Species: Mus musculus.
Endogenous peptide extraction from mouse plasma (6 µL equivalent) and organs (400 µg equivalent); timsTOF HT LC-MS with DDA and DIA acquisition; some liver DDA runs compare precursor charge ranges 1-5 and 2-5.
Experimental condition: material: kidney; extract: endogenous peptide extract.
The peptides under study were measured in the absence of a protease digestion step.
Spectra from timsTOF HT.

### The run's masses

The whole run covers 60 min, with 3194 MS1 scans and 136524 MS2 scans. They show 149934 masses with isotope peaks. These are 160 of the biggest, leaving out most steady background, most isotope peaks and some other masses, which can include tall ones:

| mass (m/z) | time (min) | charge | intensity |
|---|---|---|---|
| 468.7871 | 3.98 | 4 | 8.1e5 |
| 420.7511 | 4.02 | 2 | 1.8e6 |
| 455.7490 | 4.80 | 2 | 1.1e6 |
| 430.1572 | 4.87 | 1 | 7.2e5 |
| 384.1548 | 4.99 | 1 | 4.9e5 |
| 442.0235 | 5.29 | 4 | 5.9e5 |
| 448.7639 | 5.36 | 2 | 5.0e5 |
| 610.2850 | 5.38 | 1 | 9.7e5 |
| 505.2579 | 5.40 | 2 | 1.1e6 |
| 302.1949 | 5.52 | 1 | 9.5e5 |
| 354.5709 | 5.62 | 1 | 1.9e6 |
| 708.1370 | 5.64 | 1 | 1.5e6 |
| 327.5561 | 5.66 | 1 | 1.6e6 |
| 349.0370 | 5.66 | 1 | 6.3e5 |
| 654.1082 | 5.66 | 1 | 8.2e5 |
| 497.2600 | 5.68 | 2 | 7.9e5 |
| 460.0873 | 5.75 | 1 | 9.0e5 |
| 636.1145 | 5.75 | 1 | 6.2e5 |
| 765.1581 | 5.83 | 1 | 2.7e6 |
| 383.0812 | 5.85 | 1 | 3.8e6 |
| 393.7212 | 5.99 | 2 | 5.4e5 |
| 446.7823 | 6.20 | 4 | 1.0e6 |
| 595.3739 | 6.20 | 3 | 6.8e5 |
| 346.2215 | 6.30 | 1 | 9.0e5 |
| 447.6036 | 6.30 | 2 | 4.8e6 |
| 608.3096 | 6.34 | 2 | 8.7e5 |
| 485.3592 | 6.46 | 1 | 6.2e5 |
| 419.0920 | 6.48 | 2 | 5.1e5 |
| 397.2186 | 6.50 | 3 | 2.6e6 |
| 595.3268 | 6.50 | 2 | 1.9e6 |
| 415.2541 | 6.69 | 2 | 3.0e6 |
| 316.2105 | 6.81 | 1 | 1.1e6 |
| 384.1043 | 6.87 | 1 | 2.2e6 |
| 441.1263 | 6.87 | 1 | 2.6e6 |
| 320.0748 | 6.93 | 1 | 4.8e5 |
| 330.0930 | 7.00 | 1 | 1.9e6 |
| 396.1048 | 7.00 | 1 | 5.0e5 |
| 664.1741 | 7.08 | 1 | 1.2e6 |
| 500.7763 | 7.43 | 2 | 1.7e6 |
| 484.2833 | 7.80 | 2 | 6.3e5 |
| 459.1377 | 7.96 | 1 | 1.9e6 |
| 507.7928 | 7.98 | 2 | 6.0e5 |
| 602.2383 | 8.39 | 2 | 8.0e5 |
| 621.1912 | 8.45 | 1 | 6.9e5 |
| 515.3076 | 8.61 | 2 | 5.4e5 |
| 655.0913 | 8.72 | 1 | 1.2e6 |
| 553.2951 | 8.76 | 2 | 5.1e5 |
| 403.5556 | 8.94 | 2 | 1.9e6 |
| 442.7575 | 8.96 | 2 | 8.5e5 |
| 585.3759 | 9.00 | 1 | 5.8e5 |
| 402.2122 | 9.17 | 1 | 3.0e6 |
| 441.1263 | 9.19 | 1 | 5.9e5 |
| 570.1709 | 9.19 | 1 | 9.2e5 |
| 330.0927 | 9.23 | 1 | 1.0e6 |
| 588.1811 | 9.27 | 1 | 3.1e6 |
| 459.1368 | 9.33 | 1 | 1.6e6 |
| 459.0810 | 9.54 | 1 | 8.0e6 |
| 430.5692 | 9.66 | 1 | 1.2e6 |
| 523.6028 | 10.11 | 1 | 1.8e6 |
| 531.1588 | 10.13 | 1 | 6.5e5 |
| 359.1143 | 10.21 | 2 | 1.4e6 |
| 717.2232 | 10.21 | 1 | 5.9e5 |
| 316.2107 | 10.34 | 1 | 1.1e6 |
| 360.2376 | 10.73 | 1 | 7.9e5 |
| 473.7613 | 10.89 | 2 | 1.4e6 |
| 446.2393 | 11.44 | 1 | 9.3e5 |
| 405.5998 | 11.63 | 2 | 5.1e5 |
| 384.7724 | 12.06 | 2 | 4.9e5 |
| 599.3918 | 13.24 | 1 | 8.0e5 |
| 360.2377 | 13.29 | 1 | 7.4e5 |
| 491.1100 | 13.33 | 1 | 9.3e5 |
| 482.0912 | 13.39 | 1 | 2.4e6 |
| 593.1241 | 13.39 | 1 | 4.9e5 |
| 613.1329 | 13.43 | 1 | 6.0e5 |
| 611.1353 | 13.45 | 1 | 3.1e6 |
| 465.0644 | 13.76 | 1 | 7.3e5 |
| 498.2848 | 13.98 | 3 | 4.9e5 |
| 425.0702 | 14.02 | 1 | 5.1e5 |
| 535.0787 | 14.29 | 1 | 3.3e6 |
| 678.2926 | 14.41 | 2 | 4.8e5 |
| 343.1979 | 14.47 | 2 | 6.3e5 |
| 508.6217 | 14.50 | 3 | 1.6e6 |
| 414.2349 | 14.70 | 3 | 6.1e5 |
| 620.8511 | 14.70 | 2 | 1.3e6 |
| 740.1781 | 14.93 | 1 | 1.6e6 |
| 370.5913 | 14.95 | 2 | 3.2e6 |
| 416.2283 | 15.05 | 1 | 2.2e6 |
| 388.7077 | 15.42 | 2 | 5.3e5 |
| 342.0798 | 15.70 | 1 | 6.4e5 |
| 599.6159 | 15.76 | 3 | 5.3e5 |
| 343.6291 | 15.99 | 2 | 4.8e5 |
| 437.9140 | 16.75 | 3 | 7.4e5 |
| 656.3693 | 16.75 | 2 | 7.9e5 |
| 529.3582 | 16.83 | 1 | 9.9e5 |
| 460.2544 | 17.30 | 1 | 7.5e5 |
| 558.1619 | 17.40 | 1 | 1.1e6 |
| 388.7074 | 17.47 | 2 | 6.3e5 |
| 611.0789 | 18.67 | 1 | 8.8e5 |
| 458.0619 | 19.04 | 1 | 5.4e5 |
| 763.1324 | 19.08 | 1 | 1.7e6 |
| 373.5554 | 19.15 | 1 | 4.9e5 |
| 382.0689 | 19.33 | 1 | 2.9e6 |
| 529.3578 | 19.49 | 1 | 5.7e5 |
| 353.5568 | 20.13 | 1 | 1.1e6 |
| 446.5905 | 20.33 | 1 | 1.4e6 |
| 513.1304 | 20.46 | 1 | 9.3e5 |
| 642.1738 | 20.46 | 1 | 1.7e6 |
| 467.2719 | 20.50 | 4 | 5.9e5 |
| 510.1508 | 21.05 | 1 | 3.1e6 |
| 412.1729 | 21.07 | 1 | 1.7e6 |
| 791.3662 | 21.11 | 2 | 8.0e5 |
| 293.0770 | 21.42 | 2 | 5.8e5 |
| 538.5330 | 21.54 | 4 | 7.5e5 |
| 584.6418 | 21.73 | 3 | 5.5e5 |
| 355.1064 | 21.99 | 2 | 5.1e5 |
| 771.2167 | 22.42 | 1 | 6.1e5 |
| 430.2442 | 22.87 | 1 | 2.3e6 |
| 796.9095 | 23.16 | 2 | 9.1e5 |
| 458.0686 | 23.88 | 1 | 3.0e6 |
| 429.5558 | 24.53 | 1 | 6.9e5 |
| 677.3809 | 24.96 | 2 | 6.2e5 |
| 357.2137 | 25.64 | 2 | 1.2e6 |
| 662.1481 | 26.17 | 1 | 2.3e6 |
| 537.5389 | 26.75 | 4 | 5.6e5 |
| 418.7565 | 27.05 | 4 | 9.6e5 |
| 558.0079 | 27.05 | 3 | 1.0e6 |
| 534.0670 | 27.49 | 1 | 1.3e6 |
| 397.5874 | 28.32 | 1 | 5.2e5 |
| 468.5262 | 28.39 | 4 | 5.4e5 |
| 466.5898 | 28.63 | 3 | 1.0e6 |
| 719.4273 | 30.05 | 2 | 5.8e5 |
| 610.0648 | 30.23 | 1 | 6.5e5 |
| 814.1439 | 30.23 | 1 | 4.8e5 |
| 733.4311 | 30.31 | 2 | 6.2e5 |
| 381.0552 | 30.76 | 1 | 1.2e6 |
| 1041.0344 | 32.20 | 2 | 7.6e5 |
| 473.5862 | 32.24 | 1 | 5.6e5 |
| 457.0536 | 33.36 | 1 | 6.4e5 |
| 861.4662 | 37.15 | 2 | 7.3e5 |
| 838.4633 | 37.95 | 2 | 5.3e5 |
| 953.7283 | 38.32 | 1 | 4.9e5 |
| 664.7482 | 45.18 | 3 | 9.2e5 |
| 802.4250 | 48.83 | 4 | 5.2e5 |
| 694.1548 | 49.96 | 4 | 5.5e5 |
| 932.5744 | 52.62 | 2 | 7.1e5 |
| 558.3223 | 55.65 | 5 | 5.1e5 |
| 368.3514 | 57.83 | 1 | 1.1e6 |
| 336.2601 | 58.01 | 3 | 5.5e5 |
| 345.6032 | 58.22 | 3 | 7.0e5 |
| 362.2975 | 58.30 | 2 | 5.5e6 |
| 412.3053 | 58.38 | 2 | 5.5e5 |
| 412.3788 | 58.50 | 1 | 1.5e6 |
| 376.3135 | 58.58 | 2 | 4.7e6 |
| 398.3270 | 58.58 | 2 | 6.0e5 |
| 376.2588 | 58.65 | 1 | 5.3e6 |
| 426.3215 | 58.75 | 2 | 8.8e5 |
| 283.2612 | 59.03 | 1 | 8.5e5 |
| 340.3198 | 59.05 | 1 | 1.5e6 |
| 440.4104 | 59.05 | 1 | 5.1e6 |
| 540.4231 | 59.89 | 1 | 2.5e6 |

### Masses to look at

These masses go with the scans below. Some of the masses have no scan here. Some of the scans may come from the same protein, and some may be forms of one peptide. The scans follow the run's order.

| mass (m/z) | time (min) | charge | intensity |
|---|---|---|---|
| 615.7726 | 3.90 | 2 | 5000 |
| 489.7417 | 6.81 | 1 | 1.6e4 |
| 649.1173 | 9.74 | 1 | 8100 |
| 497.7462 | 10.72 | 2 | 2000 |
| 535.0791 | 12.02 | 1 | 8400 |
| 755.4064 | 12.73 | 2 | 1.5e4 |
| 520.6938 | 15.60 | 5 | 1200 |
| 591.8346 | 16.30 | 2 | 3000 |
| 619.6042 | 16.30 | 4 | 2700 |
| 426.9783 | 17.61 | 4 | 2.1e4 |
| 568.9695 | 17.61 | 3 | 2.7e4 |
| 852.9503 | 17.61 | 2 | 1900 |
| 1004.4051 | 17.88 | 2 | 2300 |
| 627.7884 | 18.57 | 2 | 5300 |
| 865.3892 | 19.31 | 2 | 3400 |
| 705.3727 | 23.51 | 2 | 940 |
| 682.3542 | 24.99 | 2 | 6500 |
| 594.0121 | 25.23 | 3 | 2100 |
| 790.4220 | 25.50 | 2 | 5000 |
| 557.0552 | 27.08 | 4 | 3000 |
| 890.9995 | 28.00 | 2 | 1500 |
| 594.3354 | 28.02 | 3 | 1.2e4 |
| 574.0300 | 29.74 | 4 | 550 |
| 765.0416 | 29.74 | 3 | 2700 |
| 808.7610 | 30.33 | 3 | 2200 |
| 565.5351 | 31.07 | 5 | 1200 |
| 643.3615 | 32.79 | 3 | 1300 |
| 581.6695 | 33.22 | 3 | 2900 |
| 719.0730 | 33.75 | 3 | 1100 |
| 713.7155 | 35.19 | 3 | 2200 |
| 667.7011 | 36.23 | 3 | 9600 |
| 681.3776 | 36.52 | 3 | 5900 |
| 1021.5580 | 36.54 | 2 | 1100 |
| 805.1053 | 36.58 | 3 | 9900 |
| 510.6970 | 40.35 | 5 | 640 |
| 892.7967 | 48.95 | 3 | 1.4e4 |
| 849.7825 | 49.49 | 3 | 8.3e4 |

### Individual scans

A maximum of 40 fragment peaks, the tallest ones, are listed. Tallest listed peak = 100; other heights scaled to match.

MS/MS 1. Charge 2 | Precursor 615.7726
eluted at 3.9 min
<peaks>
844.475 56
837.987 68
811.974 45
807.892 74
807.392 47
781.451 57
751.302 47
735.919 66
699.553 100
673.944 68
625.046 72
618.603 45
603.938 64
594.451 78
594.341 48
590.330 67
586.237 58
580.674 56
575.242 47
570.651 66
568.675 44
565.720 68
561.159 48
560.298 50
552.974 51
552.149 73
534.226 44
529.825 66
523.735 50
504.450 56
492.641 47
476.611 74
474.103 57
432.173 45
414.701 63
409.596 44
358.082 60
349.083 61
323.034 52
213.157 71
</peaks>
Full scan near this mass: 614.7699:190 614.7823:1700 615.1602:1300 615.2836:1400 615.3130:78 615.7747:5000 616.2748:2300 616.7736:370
Likeliest peptide: not identified

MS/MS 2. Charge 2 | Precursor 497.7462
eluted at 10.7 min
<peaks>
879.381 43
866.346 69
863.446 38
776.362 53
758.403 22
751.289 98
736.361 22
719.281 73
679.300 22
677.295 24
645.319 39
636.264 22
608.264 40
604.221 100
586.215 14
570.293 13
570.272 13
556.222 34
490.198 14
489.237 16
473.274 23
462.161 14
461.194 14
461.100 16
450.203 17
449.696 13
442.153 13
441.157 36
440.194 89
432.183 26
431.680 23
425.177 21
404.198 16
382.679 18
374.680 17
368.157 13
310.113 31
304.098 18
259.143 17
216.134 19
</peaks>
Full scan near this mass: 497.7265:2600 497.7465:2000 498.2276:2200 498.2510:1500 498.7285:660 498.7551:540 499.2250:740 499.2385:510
Likeliest peptide: MGDSASKVIS, highly likely
Protein: Mitochondrial peptide methionine sulfoxide reductase (Msra, Q9D6Y7)
Interpreted peaks: 304.098 = b(3), 462.161 = b(5), 489.237 = precursor-NH3^2, 677.295 = b(7), 776.362 = b(8), 863.446 = y(9)
Looks chimeric with: KFYMGHDP (2+, m/z 497.73): 368.157 = y(3), 425.177 = y(4), 556.222 = y(5), 570.272 = b(4), 719.281 = y(6), 866.346 = y(7), 879.381 = b(7)

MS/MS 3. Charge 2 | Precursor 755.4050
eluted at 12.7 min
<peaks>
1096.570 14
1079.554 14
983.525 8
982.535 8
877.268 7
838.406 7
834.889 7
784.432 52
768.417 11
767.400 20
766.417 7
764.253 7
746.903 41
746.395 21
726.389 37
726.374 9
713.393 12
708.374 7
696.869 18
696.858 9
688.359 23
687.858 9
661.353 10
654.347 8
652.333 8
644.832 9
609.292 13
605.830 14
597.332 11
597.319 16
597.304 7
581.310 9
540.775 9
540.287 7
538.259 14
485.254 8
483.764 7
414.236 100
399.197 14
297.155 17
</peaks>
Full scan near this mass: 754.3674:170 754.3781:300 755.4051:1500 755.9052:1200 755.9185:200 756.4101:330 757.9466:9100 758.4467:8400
Likeliest peptide: QQAAKSVAPTNPQAV, almost certain
Protein: Large ribosomal subunit protein bL9m (Mrpl9, Q99N94)
Interpreted peaks: 297.155 = PQA internal, 399.197 = b(4), 414.236 = y(4), 540.287 = b(11)-NH3^2, 597.304 = b(6)-NH3, 597.319 = b(12)^2, 652.333 = b(13)-H2O^2, 661.353 = b(13)^2, 687.858 = b(14)-H2O^2, 688.359 = b(14)-NH3^2, 696.869 = b(14)^2, 708.374 = y(7)-H2O, 713.393 = b(7), 726.374 = y(7), 746.395 = precursor-H2O^2, 746.903 = precursor-NH3^2, 766.417 = b(8)-H2O, 767.400 = b(8)-NH3, 784.432 = b(8), 982.535 = b(10), 983.525 = y(10), 1079.554 = b(11)-NH3, 1096.570 = b(11)

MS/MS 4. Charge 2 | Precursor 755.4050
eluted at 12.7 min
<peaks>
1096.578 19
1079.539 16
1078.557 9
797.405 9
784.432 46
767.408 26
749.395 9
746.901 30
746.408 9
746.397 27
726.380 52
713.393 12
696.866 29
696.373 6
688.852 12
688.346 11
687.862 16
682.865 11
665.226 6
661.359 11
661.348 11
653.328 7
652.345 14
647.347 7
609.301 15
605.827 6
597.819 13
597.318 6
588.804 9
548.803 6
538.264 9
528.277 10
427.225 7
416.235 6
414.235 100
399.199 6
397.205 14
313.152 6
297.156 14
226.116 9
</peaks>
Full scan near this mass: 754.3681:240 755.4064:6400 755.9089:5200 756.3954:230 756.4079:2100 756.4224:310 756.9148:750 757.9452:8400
Same precursor as scan 3 and at about the same time. The peaks in common include scan 3's b(7), b(8), b(11), b(12)^2, b(13)^2, b(14)^2, y(4) and y(7).
Likeliest peptide: QQAAKSVAPTNPQAV, almost certain
Protein: Large ribosomal subunit protein bL9m (Mrpl9, Q99N94)
Interpreted peaks: 297.156 = PQA internal, 313.152 = PTN internal, 397.205 = y(4)-NH3, 399.199 = b(4), 414.235 = y(4), 528.277 = y(5), 538.264 = PTNPQ internal, 588.804 = b(12)-NH3^2, 597.318 = b(12)^2, 609.301 = PTNPQA internal, 652.345 = b(13)-H2O^2, 661.348 = b(13)^2, 682.865 = y(14)-NH3^2, 687.862 = b(14)-H2O^2, 688.346 = b(14)-NH3^2, 688.852 = b(14)-NH3^2 M+1, 696.373 = b(7)-NH3, 696.866 = b(14)^2, 713.393 = b(7), 726.380 = y(7), 746.397 = precursor-H2O^2, 746.901 = precursor-H2O^2 M+1, 767.408 = b(8)-NH3, 784.432 = b(8), 1078.557 = b(11)-H2O, 1079.539 = b(11)-NH3, 1096.578 = b(11)

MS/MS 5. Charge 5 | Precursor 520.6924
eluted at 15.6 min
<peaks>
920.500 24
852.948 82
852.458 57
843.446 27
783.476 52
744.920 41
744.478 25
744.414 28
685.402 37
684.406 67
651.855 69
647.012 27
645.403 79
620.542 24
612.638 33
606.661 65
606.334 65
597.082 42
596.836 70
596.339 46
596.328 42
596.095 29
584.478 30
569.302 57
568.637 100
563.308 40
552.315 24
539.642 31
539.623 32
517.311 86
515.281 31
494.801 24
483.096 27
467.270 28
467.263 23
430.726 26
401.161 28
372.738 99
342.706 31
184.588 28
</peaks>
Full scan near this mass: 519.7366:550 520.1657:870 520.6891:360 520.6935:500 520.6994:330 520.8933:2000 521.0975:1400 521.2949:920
Likeliest peptide: SLQNKLVISEGKAEDKDVKGRALT, highly likely
Protein: Outer kinetochore KNL1 complex subunit ZWINT (Zwint, Q9CQU5)
Interpreted peaks: 342.706 = b(6)^2, 372.738 = y(7)^2, 517.311 = y(5), 539.623 = y(15)^3, 568.637 = y(16)^3, 606.334 = y(17)^3, 645.403 = y(6), 651.855 = y(12)^2, 684.406 = b(6), 744.414 = y(14)^2, 744.478 = y(7), 744.920 = y(14)^2 M+1, 783.476 = b(7), 843.446 = y(16)-H2O^2, 852.458 = y(16)^2

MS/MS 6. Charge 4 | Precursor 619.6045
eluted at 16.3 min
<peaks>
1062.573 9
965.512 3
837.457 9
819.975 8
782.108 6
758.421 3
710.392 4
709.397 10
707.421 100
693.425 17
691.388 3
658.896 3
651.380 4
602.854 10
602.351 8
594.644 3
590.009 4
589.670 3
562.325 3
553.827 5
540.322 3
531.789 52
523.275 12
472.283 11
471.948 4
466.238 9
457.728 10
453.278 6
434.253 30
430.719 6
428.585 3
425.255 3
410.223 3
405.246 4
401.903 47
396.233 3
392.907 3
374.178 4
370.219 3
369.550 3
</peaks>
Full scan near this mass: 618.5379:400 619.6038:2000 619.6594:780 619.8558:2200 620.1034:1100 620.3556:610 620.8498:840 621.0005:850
Likeliest peptide: PKRKKQDQPPPLPQQQQHLAL, almost certain
Protein: Proline-rich protein 3 (Prr3, Q811B5)
Interpreted peaks: 369.550 = b(9)^3, 401.903 = b(10)^3, 405.246 = PPPL internal, 434.253 = b(11)^3, 453.278 = y(4), 471.948 = b(12)^3, 523.275 = y(9)-NH3^2, 531.789 = y(9)^2, 553.827 = b(9)^2, 589.670 = b(15)^3, 590.009 = b(15)^3 M+1, 602.351 = b(10)^2, 602.854 = b(10)^2 M+1, 707.421 = b(12)^2, 709.397 = y(6), 758.421 = b(19)^3, 782.108 = b(20)^3, 819.975 = b(14)^2, 837.457 = y(7), 965.512 = y(8), 1062.573 = y(9)

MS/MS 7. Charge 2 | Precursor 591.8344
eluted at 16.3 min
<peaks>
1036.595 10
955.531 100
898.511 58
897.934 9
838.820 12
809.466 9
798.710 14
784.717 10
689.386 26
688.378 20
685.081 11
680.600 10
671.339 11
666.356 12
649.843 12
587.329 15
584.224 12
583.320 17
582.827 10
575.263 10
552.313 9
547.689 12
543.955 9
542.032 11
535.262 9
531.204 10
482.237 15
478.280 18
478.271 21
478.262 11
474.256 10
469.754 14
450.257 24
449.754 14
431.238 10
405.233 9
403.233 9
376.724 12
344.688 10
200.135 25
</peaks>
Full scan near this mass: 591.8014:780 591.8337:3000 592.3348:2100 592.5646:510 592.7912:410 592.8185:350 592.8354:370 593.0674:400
Likeliest peptide: NLGPITRQGVQ, highly likely
Protein: Uromodulin (Umod, Q91X17)
Interpreted peaks: 344.688 = y(6)^2, 376.724 = b(7)^2, 449.754 = y(8)^2, 469.754 = y(9)-NH3^2, 478.262 = b(5)-NH3, 478.271 = y(9)^2, 582.827 = precursor-H2O^2, 583.320 = precursor-NH3^2, 587.329 = y(5), 671.339 = y(6)-NH3, 688.378 = y(6), 898.511 = y(8), 955.531 = y(9), 1036.595 = b(10)

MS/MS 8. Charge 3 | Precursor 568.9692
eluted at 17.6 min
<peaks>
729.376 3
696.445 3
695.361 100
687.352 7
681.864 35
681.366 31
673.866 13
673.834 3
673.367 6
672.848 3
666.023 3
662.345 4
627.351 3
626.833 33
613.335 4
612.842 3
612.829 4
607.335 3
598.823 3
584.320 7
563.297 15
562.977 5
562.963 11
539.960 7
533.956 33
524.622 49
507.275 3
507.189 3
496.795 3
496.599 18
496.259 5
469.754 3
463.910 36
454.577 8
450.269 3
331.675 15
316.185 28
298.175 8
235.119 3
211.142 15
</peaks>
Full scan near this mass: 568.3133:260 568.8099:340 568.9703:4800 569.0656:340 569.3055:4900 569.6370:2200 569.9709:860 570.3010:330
Likeliest peptide: HRRPDLYGSLGHPLS, highly likely
Protein: Deaminated glutathione amidase (Nit1, Q8VDK1)
Interpreted peaks: 211.142 = PL internal, 235.119 = HP internal, 298.175 = y(3)-H2O, 316.185 = y(3), 331.675 = b(5)^2, 450.269 = b(3), 469.754 = b(7)^2, 562.963 = precursor-H2O^3, 563.297 = precursor-NH3^3, 626.833 = b(11)^2, 662.345 = b(5), 695.361 = b(12)^2

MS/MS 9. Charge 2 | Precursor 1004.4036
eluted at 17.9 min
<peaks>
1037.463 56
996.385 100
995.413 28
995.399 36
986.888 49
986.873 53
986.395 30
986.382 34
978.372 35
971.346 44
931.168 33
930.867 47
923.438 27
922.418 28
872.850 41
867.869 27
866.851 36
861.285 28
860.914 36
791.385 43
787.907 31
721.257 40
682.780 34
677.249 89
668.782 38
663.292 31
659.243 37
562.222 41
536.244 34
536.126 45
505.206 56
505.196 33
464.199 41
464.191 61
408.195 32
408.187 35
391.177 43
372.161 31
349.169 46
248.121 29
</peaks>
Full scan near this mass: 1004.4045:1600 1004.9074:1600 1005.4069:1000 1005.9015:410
Likeliest peptide: FENNGDYMDMKQADTTQ, almost certain
Protein: Platelet-derived growth factor receptor alpha (Pdgfra, P26618)
Interpreted peaks: 248.121 = y(2), 349.169 = y(3), 464.199 = y(4), 505.206 = b(4), 562.222 = b(5), 659.243 = b(6)-H2O, 663.292 = y(6), 677.249 = b(6), 791.385 = y(7), 922.418 = y(8), 930.867 = y(16)^2, 971.346 = b(8), 995.399 = precursor-H2O^2, 1037.463 = y(9)

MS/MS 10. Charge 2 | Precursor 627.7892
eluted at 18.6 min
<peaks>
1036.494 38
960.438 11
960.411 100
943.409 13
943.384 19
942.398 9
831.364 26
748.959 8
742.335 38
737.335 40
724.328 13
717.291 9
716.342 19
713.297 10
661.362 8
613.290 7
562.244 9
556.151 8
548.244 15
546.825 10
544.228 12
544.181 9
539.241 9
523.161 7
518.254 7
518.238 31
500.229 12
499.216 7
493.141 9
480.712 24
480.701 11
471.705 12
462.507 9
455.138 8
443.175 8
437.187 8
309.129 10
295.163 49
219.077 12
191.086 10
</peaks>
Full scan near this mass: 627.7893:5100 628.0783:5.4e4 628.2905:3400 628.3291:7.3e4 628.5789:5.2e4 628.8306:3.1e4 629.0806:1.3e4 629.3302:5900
Likeliest peptide: SMGKNPTDEYL, almost certain
Protein: Myosin, light chain 12A, regulatory, non-sarcomeric (Myl12a, Q6ZWQ9)
Interpreted peaks: 191.086 = a(2), 219.077 = b(2), 295.163 = y(2), 443.175 = PTDE internal, 471.705 = b(9)-H2O^2, 480.712 = b(9)^2, 500.229 = b(5)-H2O, 518.238 = b(5), 539.241 = y(4), 562.244 = b(10)^2, 716.342 = b(7), 737.335 = y(6), 831.364 = b(8), 942.398 = b(9)-H2O, 943.384 = b(9)-NH3, 960.411 = b(9), 1036.494 = y(9)

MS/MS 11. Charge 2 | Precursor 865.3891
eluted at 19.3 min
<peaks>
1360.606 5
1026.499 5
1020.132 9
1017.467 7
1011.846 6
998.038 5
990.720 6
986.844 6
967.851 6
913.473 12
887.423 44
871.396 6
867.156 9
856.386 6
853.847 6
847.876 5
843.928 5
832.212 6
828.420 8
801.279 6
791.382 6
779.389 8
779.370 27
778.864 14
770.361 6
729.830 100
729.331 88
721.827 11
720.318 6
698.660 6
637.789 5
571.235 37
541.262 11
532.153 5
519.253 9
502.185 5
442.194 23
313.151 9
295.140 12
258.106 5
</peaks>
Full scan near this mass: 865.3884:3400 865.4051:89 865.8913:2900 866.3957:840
Likeliest peptide: (+42.01)-MVPSQEEPAAERETN, highly likely
Protein: Monocarboxylate transporter 10 (Slc16a10, Q3U9N9)
Interpreted peaks: 295.140 = PSQ-H2O internal, 313.151 = PSQ internal, 442.194 = PSQE internal, 519.253 = y(4), 571.235 = PSQEE internal, 720.318 = y(13)-H2O^2, 729.331 = y(13)^2, 729.830 = y(13)^2 M+1, 778.864 = y(14)^2, 856.386 = precursor-H2O^2, 887.423 = y(8), 1360.606 = y(12)

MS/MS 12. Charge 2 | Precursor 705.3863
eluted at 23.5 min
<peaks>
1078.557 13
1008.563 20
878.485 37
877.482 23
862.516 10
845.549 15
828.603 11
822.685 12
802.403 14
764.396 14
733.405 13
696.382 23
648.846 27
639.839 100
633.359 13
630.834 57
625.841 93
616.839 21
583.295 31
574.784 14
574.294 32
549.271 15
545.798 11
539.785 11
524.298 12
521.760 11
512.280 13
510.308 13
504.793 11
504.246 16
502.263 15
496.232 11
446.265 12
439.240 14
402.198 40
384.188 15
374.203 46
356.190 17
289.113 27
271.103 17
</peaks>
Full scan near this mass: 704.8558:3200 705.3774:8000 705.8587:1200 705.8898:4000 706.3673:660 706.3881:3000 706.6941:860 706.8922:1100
Likeliest peptide: GSSGIFKKDSASII, almost certain
Protein: Monocarboxylate transporter 10 (Slc16a10, Q3U9N9)
Interpreted peaks: 271.103 = b(4)-H2O, 289.113 = b(4), 374.203 = a(5), 384.188 = b(5)-H2O, 402.198 = b(5), 504.793 = y(9)^2, 539.785 = b(11)^2, 549.271 = b(6), 574.294 = b(12)-H2O^2, 574.784 = b(12)-NH3^2, 583.295 = b(12)^2, 630.834 = b(13)-H2O^2, 633.359 = y(12)^2, 639.839 = b(13)^2, 696.382 = precursor-H2O^2, 733.405 = y(7), 1008.563 = y(9), 1078.557 = b(11)

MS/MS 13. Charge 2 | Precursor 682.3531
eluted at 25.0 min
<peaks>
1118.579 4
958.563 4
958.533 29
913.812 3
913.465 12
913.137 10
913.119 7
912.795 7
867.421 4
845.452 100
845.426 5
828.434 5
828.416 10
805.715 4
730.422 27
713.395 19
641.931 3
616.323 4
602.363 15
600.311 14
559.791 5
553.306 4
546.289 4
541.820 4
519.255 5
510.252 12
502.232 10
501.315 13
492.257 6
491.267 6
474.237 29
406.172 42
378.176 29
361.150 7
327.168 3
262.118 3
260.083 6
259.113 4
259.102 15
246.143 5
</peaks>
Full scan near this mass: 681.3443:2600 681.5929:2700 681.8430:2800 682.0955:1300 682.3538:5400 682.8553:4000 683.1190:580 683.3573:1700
Likeliest peptide: SGNFIDQTRVLN, almost certain
Protein: Uromodulin (Umod, Q91X17)
Interpreted peaks: 246.143 = y(2), 259.102 = b(3), 262.118 = NF internal, 378.176 = a(4), 406.172 = b(4), 501.315 = y(4), 502.232 = b(5)-NH3, 510.252 = b(9)^2, 519.255 = b(5), 553.306 = y(9)^2, 559.791 = b(10)^2, 602.363 = y(5), 616.323 = b(11)^2, 713.395 = y(6)-NH3, 730.422 = y(6), 828.416 = y(7)-NH3, 845.452 = y(7), 958.533 = y(8), 1118.579 = b(10)

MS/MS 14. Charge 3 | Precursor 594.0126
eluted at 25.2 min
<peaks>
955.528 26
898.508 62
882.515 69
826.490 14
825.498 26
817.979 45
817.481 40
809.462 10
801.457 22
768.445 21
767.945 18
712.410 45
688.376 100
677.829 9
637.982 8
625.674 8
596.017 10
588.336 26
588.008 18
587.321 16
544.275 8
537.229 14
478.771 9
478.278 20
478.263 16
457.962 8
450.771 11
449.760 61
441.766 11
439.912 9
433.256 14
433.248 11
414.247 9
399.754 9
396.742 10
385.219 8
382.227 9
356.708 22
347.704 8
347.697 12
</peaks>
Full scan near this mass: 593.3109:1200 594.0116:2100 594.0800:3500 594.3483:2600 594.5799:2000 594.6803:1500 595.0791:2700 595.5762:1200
Compared with scan 7, this peptide measures about 597.36 Da heavier. Shared peaks include that scan's y(5), y(6), y(8), y(8)^2, y(9) and y(9)^2.
Likeliest peptide: QTRVLNLGPITRQGVQ, almost certain
Protein: Uromodulin (Umod, Q91X17)
Interpreted peaks: 347.704 = b(6)-H2O^2, 356.708 = b(6)^2, 433.248 = b(8)-NH3^2, 441.766 = b(8)^2, 449.760 = y(8)^2, 478.263 = y(9)^2, 587.321 = y(5), 588.008 = precursor-H2O^3, 588.336 = precursor-NH3^3, 688.376 = y(6), 712.410 = b(6), 767.945 = b(14)^2, 768.445 = b(14)^2 M+1, 801.457 = y(7), 817.481 = b(15)^2, 817.979 = y(15)-NH3^2, 825.498 = b(7), 826.490 = y(15)^2, 882.515 = b(8), 898.508 = y(8), 955.528 = y(9)

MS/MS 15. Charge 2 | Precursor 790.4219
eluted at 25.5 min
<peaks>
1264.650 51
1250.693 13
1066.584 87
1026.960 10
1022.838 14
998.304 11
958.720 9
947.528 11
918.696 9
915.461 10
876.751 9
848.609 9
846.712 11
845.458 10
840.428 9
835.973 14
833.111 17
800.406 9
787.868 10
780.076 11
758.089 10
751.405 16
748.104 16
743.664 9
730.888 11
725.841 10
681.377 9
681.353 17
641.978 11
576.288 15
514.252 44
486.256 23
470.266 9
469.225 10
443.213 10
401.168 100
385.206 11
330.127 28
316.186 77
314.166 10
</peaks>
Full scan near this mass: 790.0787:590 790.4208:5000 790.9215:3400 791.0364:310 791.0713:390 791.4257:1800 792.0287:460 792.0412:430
Likeliest peptide: AEEALPGRTEPIPVT, almost certain
Protein: Mitochondrial peptide methionine sulfoxide reductase (Msra, Q9D6Y7)
Interpreted peaks: 316.186 = y(3), 330.127 = b(3), 401.168 = b(4), 443.213 = EEAL internal, 486.256 = a(5), 514.252 = b(5), 576.288 = b(11)^2, 681.353 = b(13)^2, 681.377 = y(13)-H2O^2, 730.888 = b(14)^2, 1066.584 = y(10), 1250.693 = y(12), 1264.650 = b(12)

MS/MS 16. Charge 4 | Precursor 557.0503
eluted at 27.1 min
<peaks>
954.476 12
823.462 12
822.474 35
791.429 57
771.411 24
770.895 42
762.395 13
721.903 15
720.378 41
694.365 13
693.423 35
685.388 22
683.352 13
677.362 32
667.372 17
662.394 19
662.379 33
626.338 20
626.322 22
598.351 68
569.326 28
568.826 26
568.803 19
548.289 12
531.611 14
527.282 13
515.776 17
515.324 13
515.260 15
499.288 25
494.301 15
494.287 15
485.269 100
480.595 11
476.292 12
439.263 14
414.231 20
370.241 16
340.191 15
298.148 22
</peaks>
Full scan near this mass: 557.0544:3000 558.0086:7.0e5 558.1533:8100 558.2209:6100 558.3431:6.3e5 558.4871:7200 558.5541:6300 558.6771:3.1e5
Likeliest peptide: AAKVDLSTSTDWKEAKSFLK, almost certain
Protein: ADP-ribose glycohydrolase MACROD1 (Macrod1, Q922B1)
Interpreted peaks: 370.241 = b(4), 414.231 = AKVD internal, 476.292 = y(4)-H2O, 480.595 = y(12)^3, 485.269 = b(5), 494.301 = y(4), 515.260 = WKEA internal, 568.826 = y(9)^2, 569.326 = y(9)^2 M+1, 598.351 = b(6), 626.338 = y(10)^2, 667.372 = b(7)-H2O, 685.388 = b(7), 693.423 = y(6), 720.378 = y(12)^2, 762.395 = y(13)-NH3^2, 770.895 = y(13)^2, 822.474 = y(7)

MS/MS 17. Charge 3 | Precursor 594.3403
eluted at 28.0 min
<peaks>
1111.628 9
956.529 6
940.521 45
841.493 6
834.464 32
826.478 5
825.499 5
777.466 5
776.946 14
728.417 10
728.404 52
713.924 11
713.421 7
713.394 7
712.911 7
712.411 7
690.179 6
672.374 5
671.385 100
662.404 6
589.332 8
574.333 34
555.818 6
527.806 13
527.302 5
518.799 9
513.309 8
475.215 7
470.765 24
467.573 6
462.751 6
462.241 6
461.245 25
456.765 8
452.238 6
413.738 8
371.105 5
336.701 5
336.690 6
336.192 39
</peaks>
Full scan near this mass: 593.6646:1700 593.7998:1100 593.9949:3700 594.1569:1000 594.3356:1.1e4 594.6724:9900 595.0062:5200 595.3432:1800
Likeliest peptide: IDQTRVLNLGPITRQG, almost certain
Protein: Uromodulin (Umod, Q91X17)
Interpreted peaks: 336.192 = y(6)^2, 413.738 = b(7)^2, 461.245 = y(4), 470.765 = b(8)^2, 518.799 = b(9)-NH3^2, 527.302 = b(9)^2, 555.818 = b(10)^2, 574.333 = y(5), 662.404 = y(12)^2, 671.385 = y(6), 712.911 = y(13)^2, 713.394 = b(6), 728.404 = y(7), 776.946 = y(14)^2, 826.478 = b(7), 834.464 = y(15)^2, 841.493 = y(8), 940.521 = b(8)

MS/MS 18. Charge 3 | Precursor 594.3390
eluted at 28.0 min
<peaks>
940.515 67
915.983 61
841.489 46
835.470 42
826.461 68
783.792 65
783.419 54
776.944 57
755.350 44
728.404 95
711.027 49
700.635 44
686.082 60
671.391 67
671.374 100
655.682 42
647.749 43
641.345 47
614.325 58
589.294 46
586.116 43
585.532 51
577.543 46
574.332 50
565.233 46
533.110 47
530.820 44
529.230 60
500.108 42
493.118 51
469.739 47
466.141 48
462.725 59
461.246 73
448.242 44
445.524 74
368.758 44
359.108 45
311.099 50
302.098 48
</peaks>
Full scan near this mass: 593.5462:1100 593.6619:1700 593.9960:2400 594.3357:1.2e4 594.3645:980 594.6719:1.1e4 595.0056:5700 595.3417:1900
The same precursor as scan 17 and at about the same time. The peaks in common include scan 17's b(8), y(4), y(5), y(6), y(7), y(8) and y(14)^2.
Likeliest peptide: IDQTRVLNLGPITRQG, highly likely
Protein: Uromodulin (Umod, Q91X17)
Interpreted peaks: 461.246 = y(4), 574.332 = y(5), 614.325 = b(5), 671.391 = y(6), 728.404 = y(7), 776.944 = y(14)^2, 841.489 = y(8), 940.515 = b(8)

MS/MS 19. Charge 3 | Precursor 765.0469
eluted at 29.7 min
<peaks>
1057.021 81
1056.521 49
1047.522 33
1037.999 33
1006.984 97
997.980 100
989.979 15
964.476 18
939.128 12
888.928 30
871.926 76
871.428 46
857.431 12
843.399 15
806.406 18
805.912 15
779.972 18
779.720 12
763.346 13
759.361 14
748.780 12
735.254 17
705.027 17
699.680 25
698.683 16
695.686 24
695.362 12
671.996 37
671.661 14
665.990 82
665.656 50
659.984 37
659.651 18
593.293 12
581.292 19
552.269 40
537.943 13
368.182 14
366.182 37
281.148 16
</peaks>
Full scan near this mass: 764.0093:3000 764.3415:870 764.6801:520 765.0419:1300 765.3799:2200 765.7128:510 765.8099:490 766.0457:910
Likeliest peptide: AFFLELSKQHSGHQMPSSVY, highly likely
Protein: Beta-Ala-His dipeptidase (Cndp1, Q8BUG2)
Interpreted peaks: 281.148 = y(2), 366.182 = b(3), 368.182 = y(3), 552.269 = y(5), 759.361 = precursor-NH3^3, 805.912 = b(14)^2, 806.406 = b(14)^2 M+1, 843.399 = y(15)^2, 871.428 = b(15)^2, 871.926 = b(15)^2 M+1, 964.476 = y(17)^2, 997.980 = b(18)-H2O^2, 1006.984 = b(18)^2, 1037.999 = y(18)^2, 1047.522 = b(19)-H2O^2, 1056.521 = b(19)^2, 1057.021 = b(19)^2 M+1

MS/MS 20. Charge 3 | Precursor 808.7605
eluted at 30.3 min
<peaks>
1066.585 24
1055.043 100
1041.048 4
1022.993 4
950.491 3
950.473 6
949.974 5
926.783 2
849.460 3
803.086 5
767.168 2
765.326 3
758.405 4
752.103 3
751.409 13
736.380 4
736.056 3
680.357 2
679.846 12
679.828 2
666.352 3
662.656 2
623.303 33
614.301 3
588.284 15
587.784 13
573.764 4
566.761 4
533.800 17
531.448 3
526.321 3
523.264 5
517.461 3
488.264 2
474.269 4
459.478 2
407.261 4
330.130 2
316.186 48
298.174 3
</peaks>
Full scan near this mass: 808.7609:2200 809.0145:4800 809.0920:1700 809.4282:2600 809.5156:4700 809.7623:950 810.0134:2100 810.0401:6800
Likeliest peptide: GDSASKVISAEEALPGRTEPIPVT, highly likely
Protein: Mitochondrial peptide methionine sulfoxide reductase (Msra, Q9D6Y7)
Interpreted peaks: 298.174 = y(3)-H2O, 316.186 = y(3), 330.130 = AEE internal, 523.264 = b(11)^2, 526.321 = y(5), 533.800 = y(10)^2, 587.784 = b(12)^2, 588.284 = b(12)^2 M+1, 614.301 = b(13)-H2O^2, 623.303 = b(13)^2, 679.846 = b(14)^2, 751.409 = y(22)^3, 758.405 = b(8), 803.086 = precursor-NH3^3, 949.974 = b(19)^2, 950.473 = b(19)^2 M+1, 1055.043 = b(21)^2, 1066.585 = y(10)

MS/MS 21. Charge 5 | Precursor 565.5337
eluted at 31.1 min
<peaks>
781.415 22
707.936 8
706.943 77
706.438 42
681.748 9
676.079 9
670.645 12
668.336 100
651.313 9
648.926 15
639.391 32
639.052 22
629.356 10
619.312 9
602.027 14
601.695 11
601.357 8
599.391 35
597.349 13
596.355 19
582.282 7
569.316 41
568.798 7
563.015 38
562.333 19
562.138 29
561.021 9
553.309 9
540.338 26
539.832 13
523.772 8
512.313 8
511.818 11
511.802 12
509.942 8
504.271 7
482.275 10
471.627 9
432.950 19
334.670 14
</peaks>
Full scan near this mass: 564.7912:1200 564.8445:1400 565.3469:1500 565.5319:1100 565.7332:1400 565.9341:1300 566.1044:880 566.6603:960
Likeliest peptide: PRIDADLKLDFKDVLLRPKRSSLK, highly likely
Protein: GMP reductase 1 (Gmpr, Q9DCZ1)
Interpreted peaks: 334.670 = b(6)^2, 432.950 = y(11)^3, 482.275 = b(4), 509.942 = b(13)^3, 511.802 = b(9)^2, 553.309 = b(5), 562.138 = precursor-NH3^5, 563.015 = y(14)^3, 569.316 = b(10)^2, 599.391 = y(10)^2, 601.357 = y(15)^3, 601.695 = y(15)^3 M+1, 602.027 = y(15)^3 M+2, 639.052 = y(16)^3, 639.391 = y(16)^3 M+1, 648.926 = y(11)^2, 651.313 = b(6)-NH3, 668.336 = b(6), 681.748 = y(17)^3, 706.438 = y(12)^2, 781.415 = b(7)

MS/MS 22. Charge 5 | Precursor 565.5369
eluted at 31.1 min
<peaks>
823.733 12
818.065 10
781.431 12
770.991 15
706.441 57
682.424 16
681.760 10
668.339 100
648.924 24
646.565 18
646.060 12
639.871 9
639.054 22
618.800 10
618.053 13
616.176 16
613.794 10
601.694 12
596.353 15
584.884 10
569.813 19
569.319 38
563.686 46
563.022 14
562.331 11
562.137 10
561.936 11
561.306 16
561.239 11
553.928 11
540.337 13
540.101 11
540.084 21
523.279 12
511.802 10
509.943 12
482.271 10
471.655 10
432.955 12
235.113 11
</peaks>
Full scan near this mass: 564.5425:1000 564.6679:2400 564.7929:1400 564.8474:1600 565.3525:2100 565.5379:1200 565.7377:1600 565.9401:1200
Same precursor as scan 21 and at about the same time. Shared peaks include that scan's b(10)^2, b(13)^3, y(11)^2, y(11)^3, y(12)^2, y(14)^3, y(16)^3 and y(17)^3.
Likeliest peptide: PRIDADLKLDFKDVLLRPKRSSLK, highly likely
Protein: GMP reductase 1 (Gmpr, Q9DCZ1)
Interpreted peaks: 432.955 = y(11)^3, 482.271 = b(4), 509.943 = b(13)^3, 511.802 = b(9)^2, 561.936 = precursor-H2O^5, 562.137 = precursor-NH3^5, 563.022 = y(14)^3, 569.319 = b(10)^2, 639.054 = y(16)^3, 648.924 = y(11)^2, 668.339 = b(6), 681.760 = y(17)^3, 706.441 = y(12)^2, 781.431 = b(7)

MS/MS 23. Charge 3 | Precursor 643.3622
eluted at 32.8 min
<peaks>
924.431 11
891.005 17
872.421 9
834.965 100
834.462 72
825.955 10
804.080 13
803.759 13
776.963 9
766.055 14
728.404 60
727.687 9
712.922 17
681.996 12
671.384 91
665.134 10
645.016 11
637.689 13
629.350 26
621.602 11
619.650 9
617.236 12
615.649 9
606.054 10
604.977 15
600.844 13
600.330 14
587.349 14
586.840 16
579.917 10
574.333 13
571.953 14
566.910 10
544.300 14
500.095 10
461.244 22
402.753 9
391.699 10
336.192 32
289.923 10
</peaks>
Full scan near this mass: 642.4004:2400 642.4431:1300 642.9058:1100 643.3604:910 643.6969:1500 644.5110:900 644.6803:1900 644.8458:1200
Against scan 17, the neutral mass is about 147.07 Da heavier. Recurring here: scan 17's y(4), y(5), y(6), y(6)^2, y(7), y(13)^2 and y(15)^2. Shifted by that mass, divided by the ion's charge: that scan's b(8)^2 to 544.300 (b(9)^2 here), b(9)^2 to 600.844 (b(10)^2 here), b(10)^2 to 629.350 (b(11)^2 here).
Likeliest peptide: FIDQTRVLNLGPITRQG, almost certain
Protein: Uromodulin (Umod, Q91X17)
Interpreted peaks: 336.192 = y(6)^2, 461.244 = y(4), 544.300 = b(9)^2, 574.333 = y(5), 600.844 = b(10)^2, 629.350 = b(11)^2, 637.689 = precursor-NH3^3, 671.384 = y(6), 712.922 = y(13)^2, 728.404 = y(7), 825.955 = y(15)-NH3^2, 834.462 = y(15)^2, 834.965 = y(15)^2 M+1, 891.005 = y(16)^2

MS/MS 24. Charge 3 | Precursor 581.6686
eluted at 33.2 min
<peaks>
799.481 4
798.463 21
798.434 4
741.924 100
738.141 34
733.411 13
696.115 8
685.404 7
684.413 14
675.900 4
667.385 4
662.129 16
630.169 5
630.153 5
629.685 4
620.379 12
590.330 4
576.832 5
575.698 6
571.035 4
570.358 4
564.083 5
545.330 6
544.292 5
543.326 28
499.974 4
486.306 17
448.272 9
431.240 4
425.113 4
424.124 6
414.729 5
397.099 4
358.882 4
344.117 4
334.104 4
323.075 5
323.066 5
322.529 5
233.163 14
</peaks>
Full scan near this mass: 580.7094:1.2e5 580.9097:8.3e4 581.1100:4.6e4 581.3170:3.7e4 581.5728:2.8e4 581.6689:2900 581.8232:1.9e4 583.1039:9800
Compared with scan 23, the neutral mass is about 185.08 Da lighter. Recurring here: that scan's b(9)^2. Moved by the same mass, divided by the ion's charge: scan 23's y(6) to 486.306 (y(4) here), y(7) to 543.326 (y(5) here), y(13)^2 to 620.379 (y(11)^2 here), y(15)^2 to 741.924 (y(13)^2 here), y(16)^2 to 798.463 (y(14)^2 here).
Likeliest peptide: FIDQTRVLNLGPITR, almost certain
Protein: Uromodulin (Umod, Q91X17)
Interpreted peaks: 233.163 = a(2), 486.306 = y(4), 543.326 = y(5), 544.292 = b(9)^2, 620.379 = y(11)^2, 675.900 = y(12)-NH3^2, 684.413 = y(12)^2, 733.411 = y(13)-NH3^2, 741.924 = y(13)^2, 798.463 = y(14)^2

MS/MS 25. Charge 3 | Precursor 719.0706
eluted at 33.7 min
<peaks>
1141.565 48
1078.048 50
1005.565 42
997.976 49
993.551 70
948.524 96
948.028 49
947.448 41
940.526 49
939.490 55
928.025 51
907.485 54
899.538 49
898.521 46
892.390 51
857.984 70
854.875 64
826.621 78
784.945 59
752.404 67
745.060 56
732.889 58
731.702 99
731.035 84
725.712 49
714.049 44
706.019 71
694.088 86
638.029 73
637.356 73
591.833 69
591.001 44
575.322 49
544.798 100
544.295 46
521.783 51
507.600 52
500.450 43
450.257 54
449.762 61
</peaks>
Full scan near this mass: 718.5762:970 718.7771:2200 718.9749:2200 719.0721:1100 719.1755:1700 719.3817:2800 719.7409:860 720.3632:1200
Relative to scan 23, this peptide measures about 227.13 Da heavier. Shared peaks include that scan's b(9)^2. Shifted by that mass, divided by the ion's charge: that scan's y(6) to 898.521 (y(8) here), y(6)^2 to 449.762 (y(8)^2 here), y(15)^2 to 948.028 (y(17)^2 here).
Likeliest peptide: FIDQTRVLNLGPITRQGVQ, highly likely
Protein: Uromodulin (Umod, Q91X17)
Interpreted peaks: 449.762 = y(8)^2, 544.295 = b(9)^2, 591.833 = y(11)^2, 784.945 = b(14)^2, 898.521 = y(8), 948.028 = y(17)^2, 948.524 = y(17)^2 M+1

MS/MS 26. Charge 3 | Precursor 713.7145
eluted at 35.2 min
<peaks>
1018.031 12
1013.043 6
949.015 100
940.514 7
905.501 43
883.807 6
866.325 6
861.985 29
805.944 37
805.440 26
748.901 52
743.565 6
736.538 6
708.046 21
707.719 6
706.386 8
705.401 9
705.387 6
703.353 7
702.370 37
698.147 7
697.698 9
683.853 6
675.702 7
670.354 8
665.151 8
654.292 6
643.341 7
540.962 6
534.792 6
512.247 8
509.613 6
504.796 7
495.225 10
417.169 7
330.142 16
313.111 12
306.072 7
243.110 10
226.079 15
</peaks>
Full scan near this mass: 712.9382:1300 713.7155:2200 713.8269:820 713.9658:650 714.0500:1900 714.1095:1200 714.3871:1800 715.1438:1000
Likeliest peptide: NQSSLLSGSSGIFKKDSASII, highly likely
Protein: Monocarboxylate transporter 10 (Slc16a10, Q3U9N9)
Interpreted peaks: 226.079 = b(2)-NH3, 243.110 = b(2), 313.111 = b(3)-NH3, 330.142 = b(3), 417.169 = b(4), 504.796 = y(9)^2, 512.247 = b(5)-H2O, 643.341 = b(6), 675.702 = y(20)^3, 705.387 = y(14)^2, 707.719 = precursor-H2O^3, 708.046 = precursor-NH3^3, 748.901 = y(15)^2, 805.440 = y(16)^2, 805.944 = y(16)^2 M+1, 861.985 = y(17)^2, 905.501 = y(18)^2, 940.514 = y(19)-NH3^2, 949.015 = y(19)^2, 1013.043 = y(20)^2

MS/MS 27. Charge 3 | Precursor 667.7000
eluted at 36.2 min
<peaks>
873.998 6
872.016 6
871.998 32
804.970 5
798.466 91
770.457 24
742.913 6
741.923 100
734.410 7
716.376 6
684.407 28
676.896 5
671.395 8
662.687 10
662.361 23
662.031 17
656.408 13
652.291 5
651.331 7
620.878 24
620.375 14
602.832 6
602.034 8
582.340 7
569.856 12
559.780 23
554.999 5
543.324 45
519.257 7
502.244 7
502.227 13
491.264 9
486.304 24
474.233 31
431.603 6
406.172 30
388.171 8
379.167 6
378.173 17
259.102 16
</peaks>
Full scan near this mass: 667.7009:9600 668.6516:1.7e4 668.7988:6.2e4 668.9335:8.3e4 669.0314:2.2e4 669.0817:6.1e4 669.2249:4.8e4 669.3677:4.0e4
Compared with scan 24, the neutral mass is about 258.09 Da heavier. Recurring here: that scan's y(4), y(5), y(11)^2, y(12)^2, y(13)^2 and y(14)^2.
Likeliest peptide: SGNFIDQTRVLNLGPITR, almost certain
Protein: Uromodulin (Umod, Q91X17)
Interpreted peaks: 259.102 = b(3), 406.172 = b(4), 486.304 = y(4), 491.264 = a(5), 502.227 = b(5)-NH3, 519.257 = b(5), 543.324 = y(5), 559.780 = b(10)^2, 569.856 = y(10)^2, 620.375 = y(11)^2, 656.408 = y(6), 662.031 = precursor-NH3^3, 662.361 = precursor-NH3^3 M+1, 684.407 = y(12)^2, 741.923 = y(13)^2, 770.457 = y(7), 798.466 = y(14)^2, 871.998 = y(15)^2

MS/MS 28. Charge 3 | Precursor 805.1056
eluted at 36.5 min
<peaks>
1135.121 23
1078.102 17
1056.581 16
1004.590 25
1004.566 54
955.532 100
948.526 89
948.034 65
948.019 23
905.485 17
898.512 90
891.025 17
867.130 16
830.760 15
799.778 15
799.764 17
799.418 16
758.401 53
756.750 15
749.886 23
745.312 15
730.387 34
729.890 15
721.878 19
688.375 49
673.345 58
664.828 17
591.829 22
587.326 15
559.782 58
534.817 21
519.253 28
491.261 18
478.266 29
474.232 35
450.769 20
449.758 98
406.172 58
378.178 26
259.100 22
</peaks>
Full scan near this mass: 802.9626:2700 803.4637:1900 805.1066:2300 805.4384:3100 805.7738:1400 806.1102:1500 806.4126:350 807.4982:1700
Relative to scan 25, the neutral mass is about 258.11 Da heavier. Shared peaks include scan 25's y(8), y(8)^2, y(11)^2 and y(17)^2. Shifted by that mass, divided by the ion's charge: scan 25's b(9)^2 to 673.345 (b(12)^2 here).
Likeliest peptide: SGNFIDQTRVLNLGPITRQGVQ, almost certain
Protein: Uromodulin (Umod, Q91X17)
Interpreted peaks: 259.100 = b(3), 378.178 = a(4), 406.172 = b(4), 449.758 = y(8)^2, 478.266 = y(9)^2, 491.261 = a(5), 519.253 = b(5), 534.817 = y(10)^2, 559.782 = b(10)^2, 587.326 = y(5), 591.829 = y(11)^2, 664.828 = b(12)-NH3^2, 673.345 = b(12)^2, 688.375 = y(6), 729.890 = b(13)^2, 745.312 = b(7)-NH3, 749.886 = b(14)-NH3^2, 758.401 = b(14)^2, 799.418 = precursor-NH3^3, 898.512 = y(8), 905.485 = b(17)-NH3^2, 948.034 = y(17)^2, 955.532 = y(9), 1004.566 = y(18)^2, 1078.102 = y(19)^2, 1135.121 = y(20)^2

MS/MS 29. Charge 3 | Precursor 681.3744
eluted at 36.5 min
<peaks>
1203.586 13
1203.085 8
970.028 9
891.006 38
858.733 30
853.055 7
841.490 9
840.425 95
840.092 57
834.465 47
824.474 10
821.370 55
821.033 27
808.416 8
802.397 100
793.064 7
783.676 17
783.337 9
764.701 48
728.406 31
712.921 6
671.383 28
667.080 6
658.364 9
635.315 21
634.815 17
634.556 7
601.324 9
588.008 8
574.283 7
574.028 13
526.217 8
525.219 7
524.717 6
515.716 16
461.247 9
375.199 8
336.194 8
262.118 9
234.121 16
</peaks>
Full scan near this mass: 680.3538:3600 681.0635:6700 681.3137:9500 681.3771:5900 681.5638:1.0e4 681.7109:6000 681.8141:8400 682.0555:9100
Compared with scan 23, this peptide measures about 114.04 Da heavier. The peaks in common include that scan's y(4), y(6), y(6)^2, y(7), y(13)^2, y(15)^2 and y(16)^2. Shifted by that mass, divided by the ion's charge: that scan's b(9)^2 to 601.324 (b(10)^2 here).
Likeliest peptide: NFIDQTRVLNLGPITRQG, highly likely
Protein: Uromodulin (Umod, Q91X17)
Interpreted peaks: 234.121 = a(2), 262.118 = b(2), 336.194 = y(6)^2, 375.199 = b(3), 461.247 = y(4), 601.324 = b(10)^2, 671.383 = y(6), 712.921 = y(13)^2, 728.406 = y(7), 834.465 = y(15)^2, 841.490 = y(8), 891.006 = y(16)^2

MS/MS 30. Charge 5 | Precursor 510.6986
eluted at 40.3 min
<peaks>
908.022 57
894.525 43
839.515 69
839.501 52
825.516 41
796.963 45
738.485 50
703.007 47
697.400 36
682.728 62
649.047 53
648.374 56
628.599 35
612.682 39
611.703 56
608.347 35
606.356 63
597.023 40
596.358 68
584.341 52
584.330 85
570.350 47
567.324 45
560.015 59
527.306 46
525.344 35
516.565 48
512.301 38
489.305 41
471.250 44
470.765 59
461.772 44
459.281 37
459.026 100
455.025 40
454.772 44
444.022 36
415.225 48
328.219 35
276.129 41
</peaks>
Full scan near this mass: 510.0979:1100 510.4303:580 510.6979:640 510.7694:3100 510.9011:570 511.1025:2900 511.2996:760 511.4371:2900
Likeliest peptide: LARWGPKMLLLRLEHQFALKE, highly likely
Protein: Lysosomal alpha-mannosidase (Man2b1, O09159)
Interpreted peaks: 470.765 = b(8)^2, 527.306 = b(4), 560.015 = b(14)^3, 584.330 = b(5), 648.374 = b(16)^3, 697.400 = b(17)^3, 796.963 = y(13)-NH3^2, 839.501 = b(14)^2, 908.022 = b(15)^2

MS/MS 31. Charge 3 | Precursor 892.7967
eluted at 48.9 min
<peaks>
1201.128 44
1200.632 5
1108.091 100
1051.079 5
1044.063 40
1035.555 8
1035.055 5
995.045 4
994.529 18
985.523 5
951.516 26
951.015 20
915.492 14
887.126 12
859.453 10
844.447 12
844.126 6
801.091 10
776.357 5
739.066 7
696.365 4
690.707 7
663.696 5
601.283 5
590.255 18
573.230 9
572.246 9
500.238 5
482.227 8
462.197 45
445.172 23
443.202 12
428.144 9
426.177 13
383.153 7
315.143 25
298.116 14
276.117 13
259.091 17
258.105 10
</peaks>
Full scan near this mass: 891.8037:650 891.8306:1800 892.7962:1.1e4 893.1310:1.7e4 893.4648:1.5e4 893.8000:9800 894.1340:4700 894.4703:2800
Likeliest peptide: DPTSVTLKPMEIRTFLASVQWQE, highly likely
Protein: Lysosomal alpha-mannosidase (Man2b1, O09159)
Interpreted peaks: 258.105 = y(2)-H2O, 259.091 = y(2)-NH3, 276.117 = y(2), 315.143 = QW internal, 383.153 = b(4)-H2O, 443.202 = QWQ internal, 445.172 = y(3)-NH3, 462.197 = y(3), 482.227 = b(5)-H2O, 500.238 = b(5), 572.246 = y(4)-H2O, 573.230 = y(4)-NH3, 590.255 = y(4), 601.283 = b(6), 776.357 = y(6), 887.126 = precursor-NH3^3, 915.492 = b(16)^2, 951.015 = b(17)^2, 951.516 = b(17)^2 M+1, 985.523 = b(18)-H2O^2, 994.529 = b(18)^2, 1035.055 = b(19)-H2O^2, 1035.555 = b(19)-NH3^2, 1044.063 = b(19)^2, 1108.091 = b(20)^2, 1201.128 = b(21)^2

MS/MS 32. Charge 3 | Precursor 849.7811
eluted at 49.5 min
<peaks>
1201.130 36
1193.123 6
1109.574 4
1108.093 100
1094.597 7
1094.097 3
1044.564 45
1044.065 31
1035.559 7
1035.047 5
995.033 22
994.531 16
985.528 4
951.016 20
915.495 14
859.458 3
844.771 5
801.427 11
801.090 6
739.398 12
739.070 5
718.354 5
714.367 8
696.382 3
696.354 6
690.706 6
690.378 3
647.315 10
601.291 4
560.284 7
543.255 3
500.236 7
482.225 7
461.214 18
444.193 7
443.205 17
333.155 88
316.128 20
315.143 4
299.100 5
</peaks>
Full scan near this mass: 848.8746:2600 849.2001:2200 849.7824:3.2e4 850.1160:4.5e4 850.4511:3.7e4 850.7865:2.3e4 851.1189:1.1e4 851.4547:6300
Compared with scan 31, the neutral mass is about 129.05 Da lighter. Shared peaks include that scan's b(5), b(16)^2, b(17)^2, b(18)^2, b(19)^2, b(20)^2 and b(21)^2. Shifted by that mass: that scan's y(3) to 333.155 (y(2) here), y(4) to 461.214 (y(3) here), y(6) to 647.315 (y(5) here).
Likeliest peptide: DPTSVTLKPMEIRTFLASVQWQ, highly likely
Protein: Lysosomal alpha-mannosidase (Man2b1, O09159)
Interpreted peaks: 315.143 = y(2)-H2O, 316.128 = y(2)-NH3, 333.155 = y(2), 443.205 = y(3)-H2O, 444.193 = y(3)-NH3, 461.214 = y(3), 482.225 = b(5)-H2O, 500.236 = b(5), 543.255 = y(4)-NH3, 560.284 = y(4), 647.315 = y(5), 696.354 = b(7)-H2O, 714.367 = b(7), 718.354 = y(6), 739.398 = y(12)^2, 915.495 = b(16)^2, 951.016 = b(17)^2, 985.528 = b(18)-H2O^2, 994.531 = b(18)^2, 995.033 = b(18)^2 M+1, 1035.559 = b(19)-NH3^2, 1044.065 = b(19)^2, 1044.564 = b(19)^2 M+1, 1108.093 = b(20)^2, 1201.130 = b(21)^2

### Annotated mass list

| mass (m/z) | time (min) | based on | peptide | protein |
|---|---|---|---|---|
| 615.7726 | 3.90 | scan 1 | unknown | - |
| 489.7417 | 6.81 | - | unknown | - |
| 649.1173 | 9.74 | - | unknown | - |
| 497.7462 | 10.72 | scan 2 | MGDSASKVIS | Msra |
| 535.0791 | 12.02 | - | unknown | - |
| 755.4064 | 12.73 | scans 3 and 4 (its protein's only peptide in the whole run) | QQAAKSVAPTNPQAV | Mrpl9 (rests on one peptide) |
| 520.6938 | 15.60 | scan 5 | SLQNKLVISEGKAEDKDVKGRALT | Zwint |
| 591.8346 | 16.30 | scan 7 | NLGPITRQGVQ | Umod |
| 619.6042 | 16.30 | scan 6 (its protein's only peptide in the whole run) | PKRKKQDQPPPLPQQQQHLAL | Prr3 (rests on one peptide) |
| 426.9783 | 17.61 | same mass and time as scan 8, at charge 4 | HRRPDLYGSLGHPLS | Nit1 |
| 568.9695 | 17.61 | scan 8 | HRRPDLYGSLGHPLS | Nit1 |
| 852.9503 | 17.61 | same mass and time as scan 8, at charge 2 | HRRPDLYGSLGHPLS | Nit1 |
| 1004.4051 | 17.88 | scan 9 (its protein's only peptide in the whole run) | FENNGDYMDMKQADTTQ | Pdgfra (rests on one peptide) |
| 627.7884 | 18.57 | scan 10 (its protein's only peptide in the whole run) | SMGKNPTDEYL | Myl12a (rests on one peptide) |
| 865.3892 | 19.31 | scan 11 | (+42.01)-MVPSQEEPAAERETN | Slc16a10 |
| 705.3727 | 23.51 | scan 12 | GSSGIFKKDSASII | Slc16a10 |
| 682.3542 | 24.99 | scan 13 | SGNFIDQTRVLN | Umod |
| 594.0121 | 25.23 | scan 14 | QTRVLNLGPITRQGVQ | Umod |
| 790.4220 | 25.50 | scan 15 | AEEALPGRTEPIPVT | Msra |
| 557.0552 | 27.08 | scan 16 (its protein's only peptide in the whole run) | AAKVDLSTSTDWKEAKSFLK | Macrod1 (rests on one peptide) |
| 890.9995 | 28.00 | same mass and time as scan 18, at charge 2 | IDQTRVLNLGPITRQG | Umod |
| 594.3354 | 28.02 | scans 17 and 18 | IDQTRVLNLGPITRQG | Umod |
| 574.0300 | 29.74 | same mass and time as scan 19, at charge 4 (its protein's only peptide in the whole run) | AFFLELSKQHSGHQMPSSVY | Cndp1 (rests on one peptide) |
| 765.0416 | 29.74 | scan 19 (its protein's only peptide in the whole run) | AFFLELSKQHSGHQMPSSVY | Cndp1 (rests on one peptide) |
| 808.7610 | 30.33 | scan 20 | GDSASKVISAEEALPGRTEPIPVT | Msra |
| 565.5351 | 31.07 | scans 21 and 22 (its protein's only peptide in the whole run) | PRIDADLKLDFKDVLLRPKRSSLK | Gmpr (rests on one peptide) |
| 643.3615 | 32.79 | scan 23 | FIDQTRVLNLGPITRQG | Umod |
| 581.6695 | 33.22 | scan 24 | FIDQTRVLNLGPITR | Umod |
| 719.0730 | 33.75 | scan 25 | FIDQTRVLNLGPITRQGVQ | Umod |
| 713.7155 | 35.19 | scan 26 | NQSSLLSGSSGIFKKDSASII | Slc16a10 |
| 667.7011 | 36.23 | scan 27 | SGNFIDQTRVLNLGPITR | Umod |
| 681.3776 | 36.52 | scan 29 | NFIDQTRVLNLGPITRQG | Umod |
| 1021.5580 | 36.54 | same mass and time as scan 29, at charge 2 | NFIDQTRVLNLGPITRQG | Umod |
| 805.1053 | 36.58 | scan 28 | SGNFIDQTRVLNLGPITRQGVQ | Umod |
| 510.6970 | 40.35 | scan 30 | LARWGPKMLLLRLEHQFALKE | Man2b1 |
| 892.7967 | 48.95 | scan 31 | DPTSVTLKPMEIRTFLASVQWQE | Man2b1 |
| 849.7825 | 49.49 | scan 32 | DPTSVTLKPMEIRTFLASVQWQ | Man2b1 |

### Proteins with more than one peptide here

- Scans 2, 15 and 20: 3 peptides of Mitochondrial peptide methionine sulfoxide reductase (Msra, Q9D6Y7). These scans cover residues 21-45 of its 233 residues.
- Scans 7, 13, 14, 17, 18, 23, 24, 25, 27, 28 and 29: 10 peptides of Uromodulin (Umod, Q91X17). These scans cover residues 590-611 of its 642 residues.
- Scans 11, 12 and 26: 3 peptides of Monocarboxylate transporter 10 (Slc16a10, Q3U9N9). These scans cover residues 1-15 and 492-512 of its 512 residues.
- Scans 30, 31 and 32: 3 peptides of Lysosomal alpha-mannosidase (Man2b1, O09159). These scans cover residues 906-926 and 987-1009 of its 1013 residues.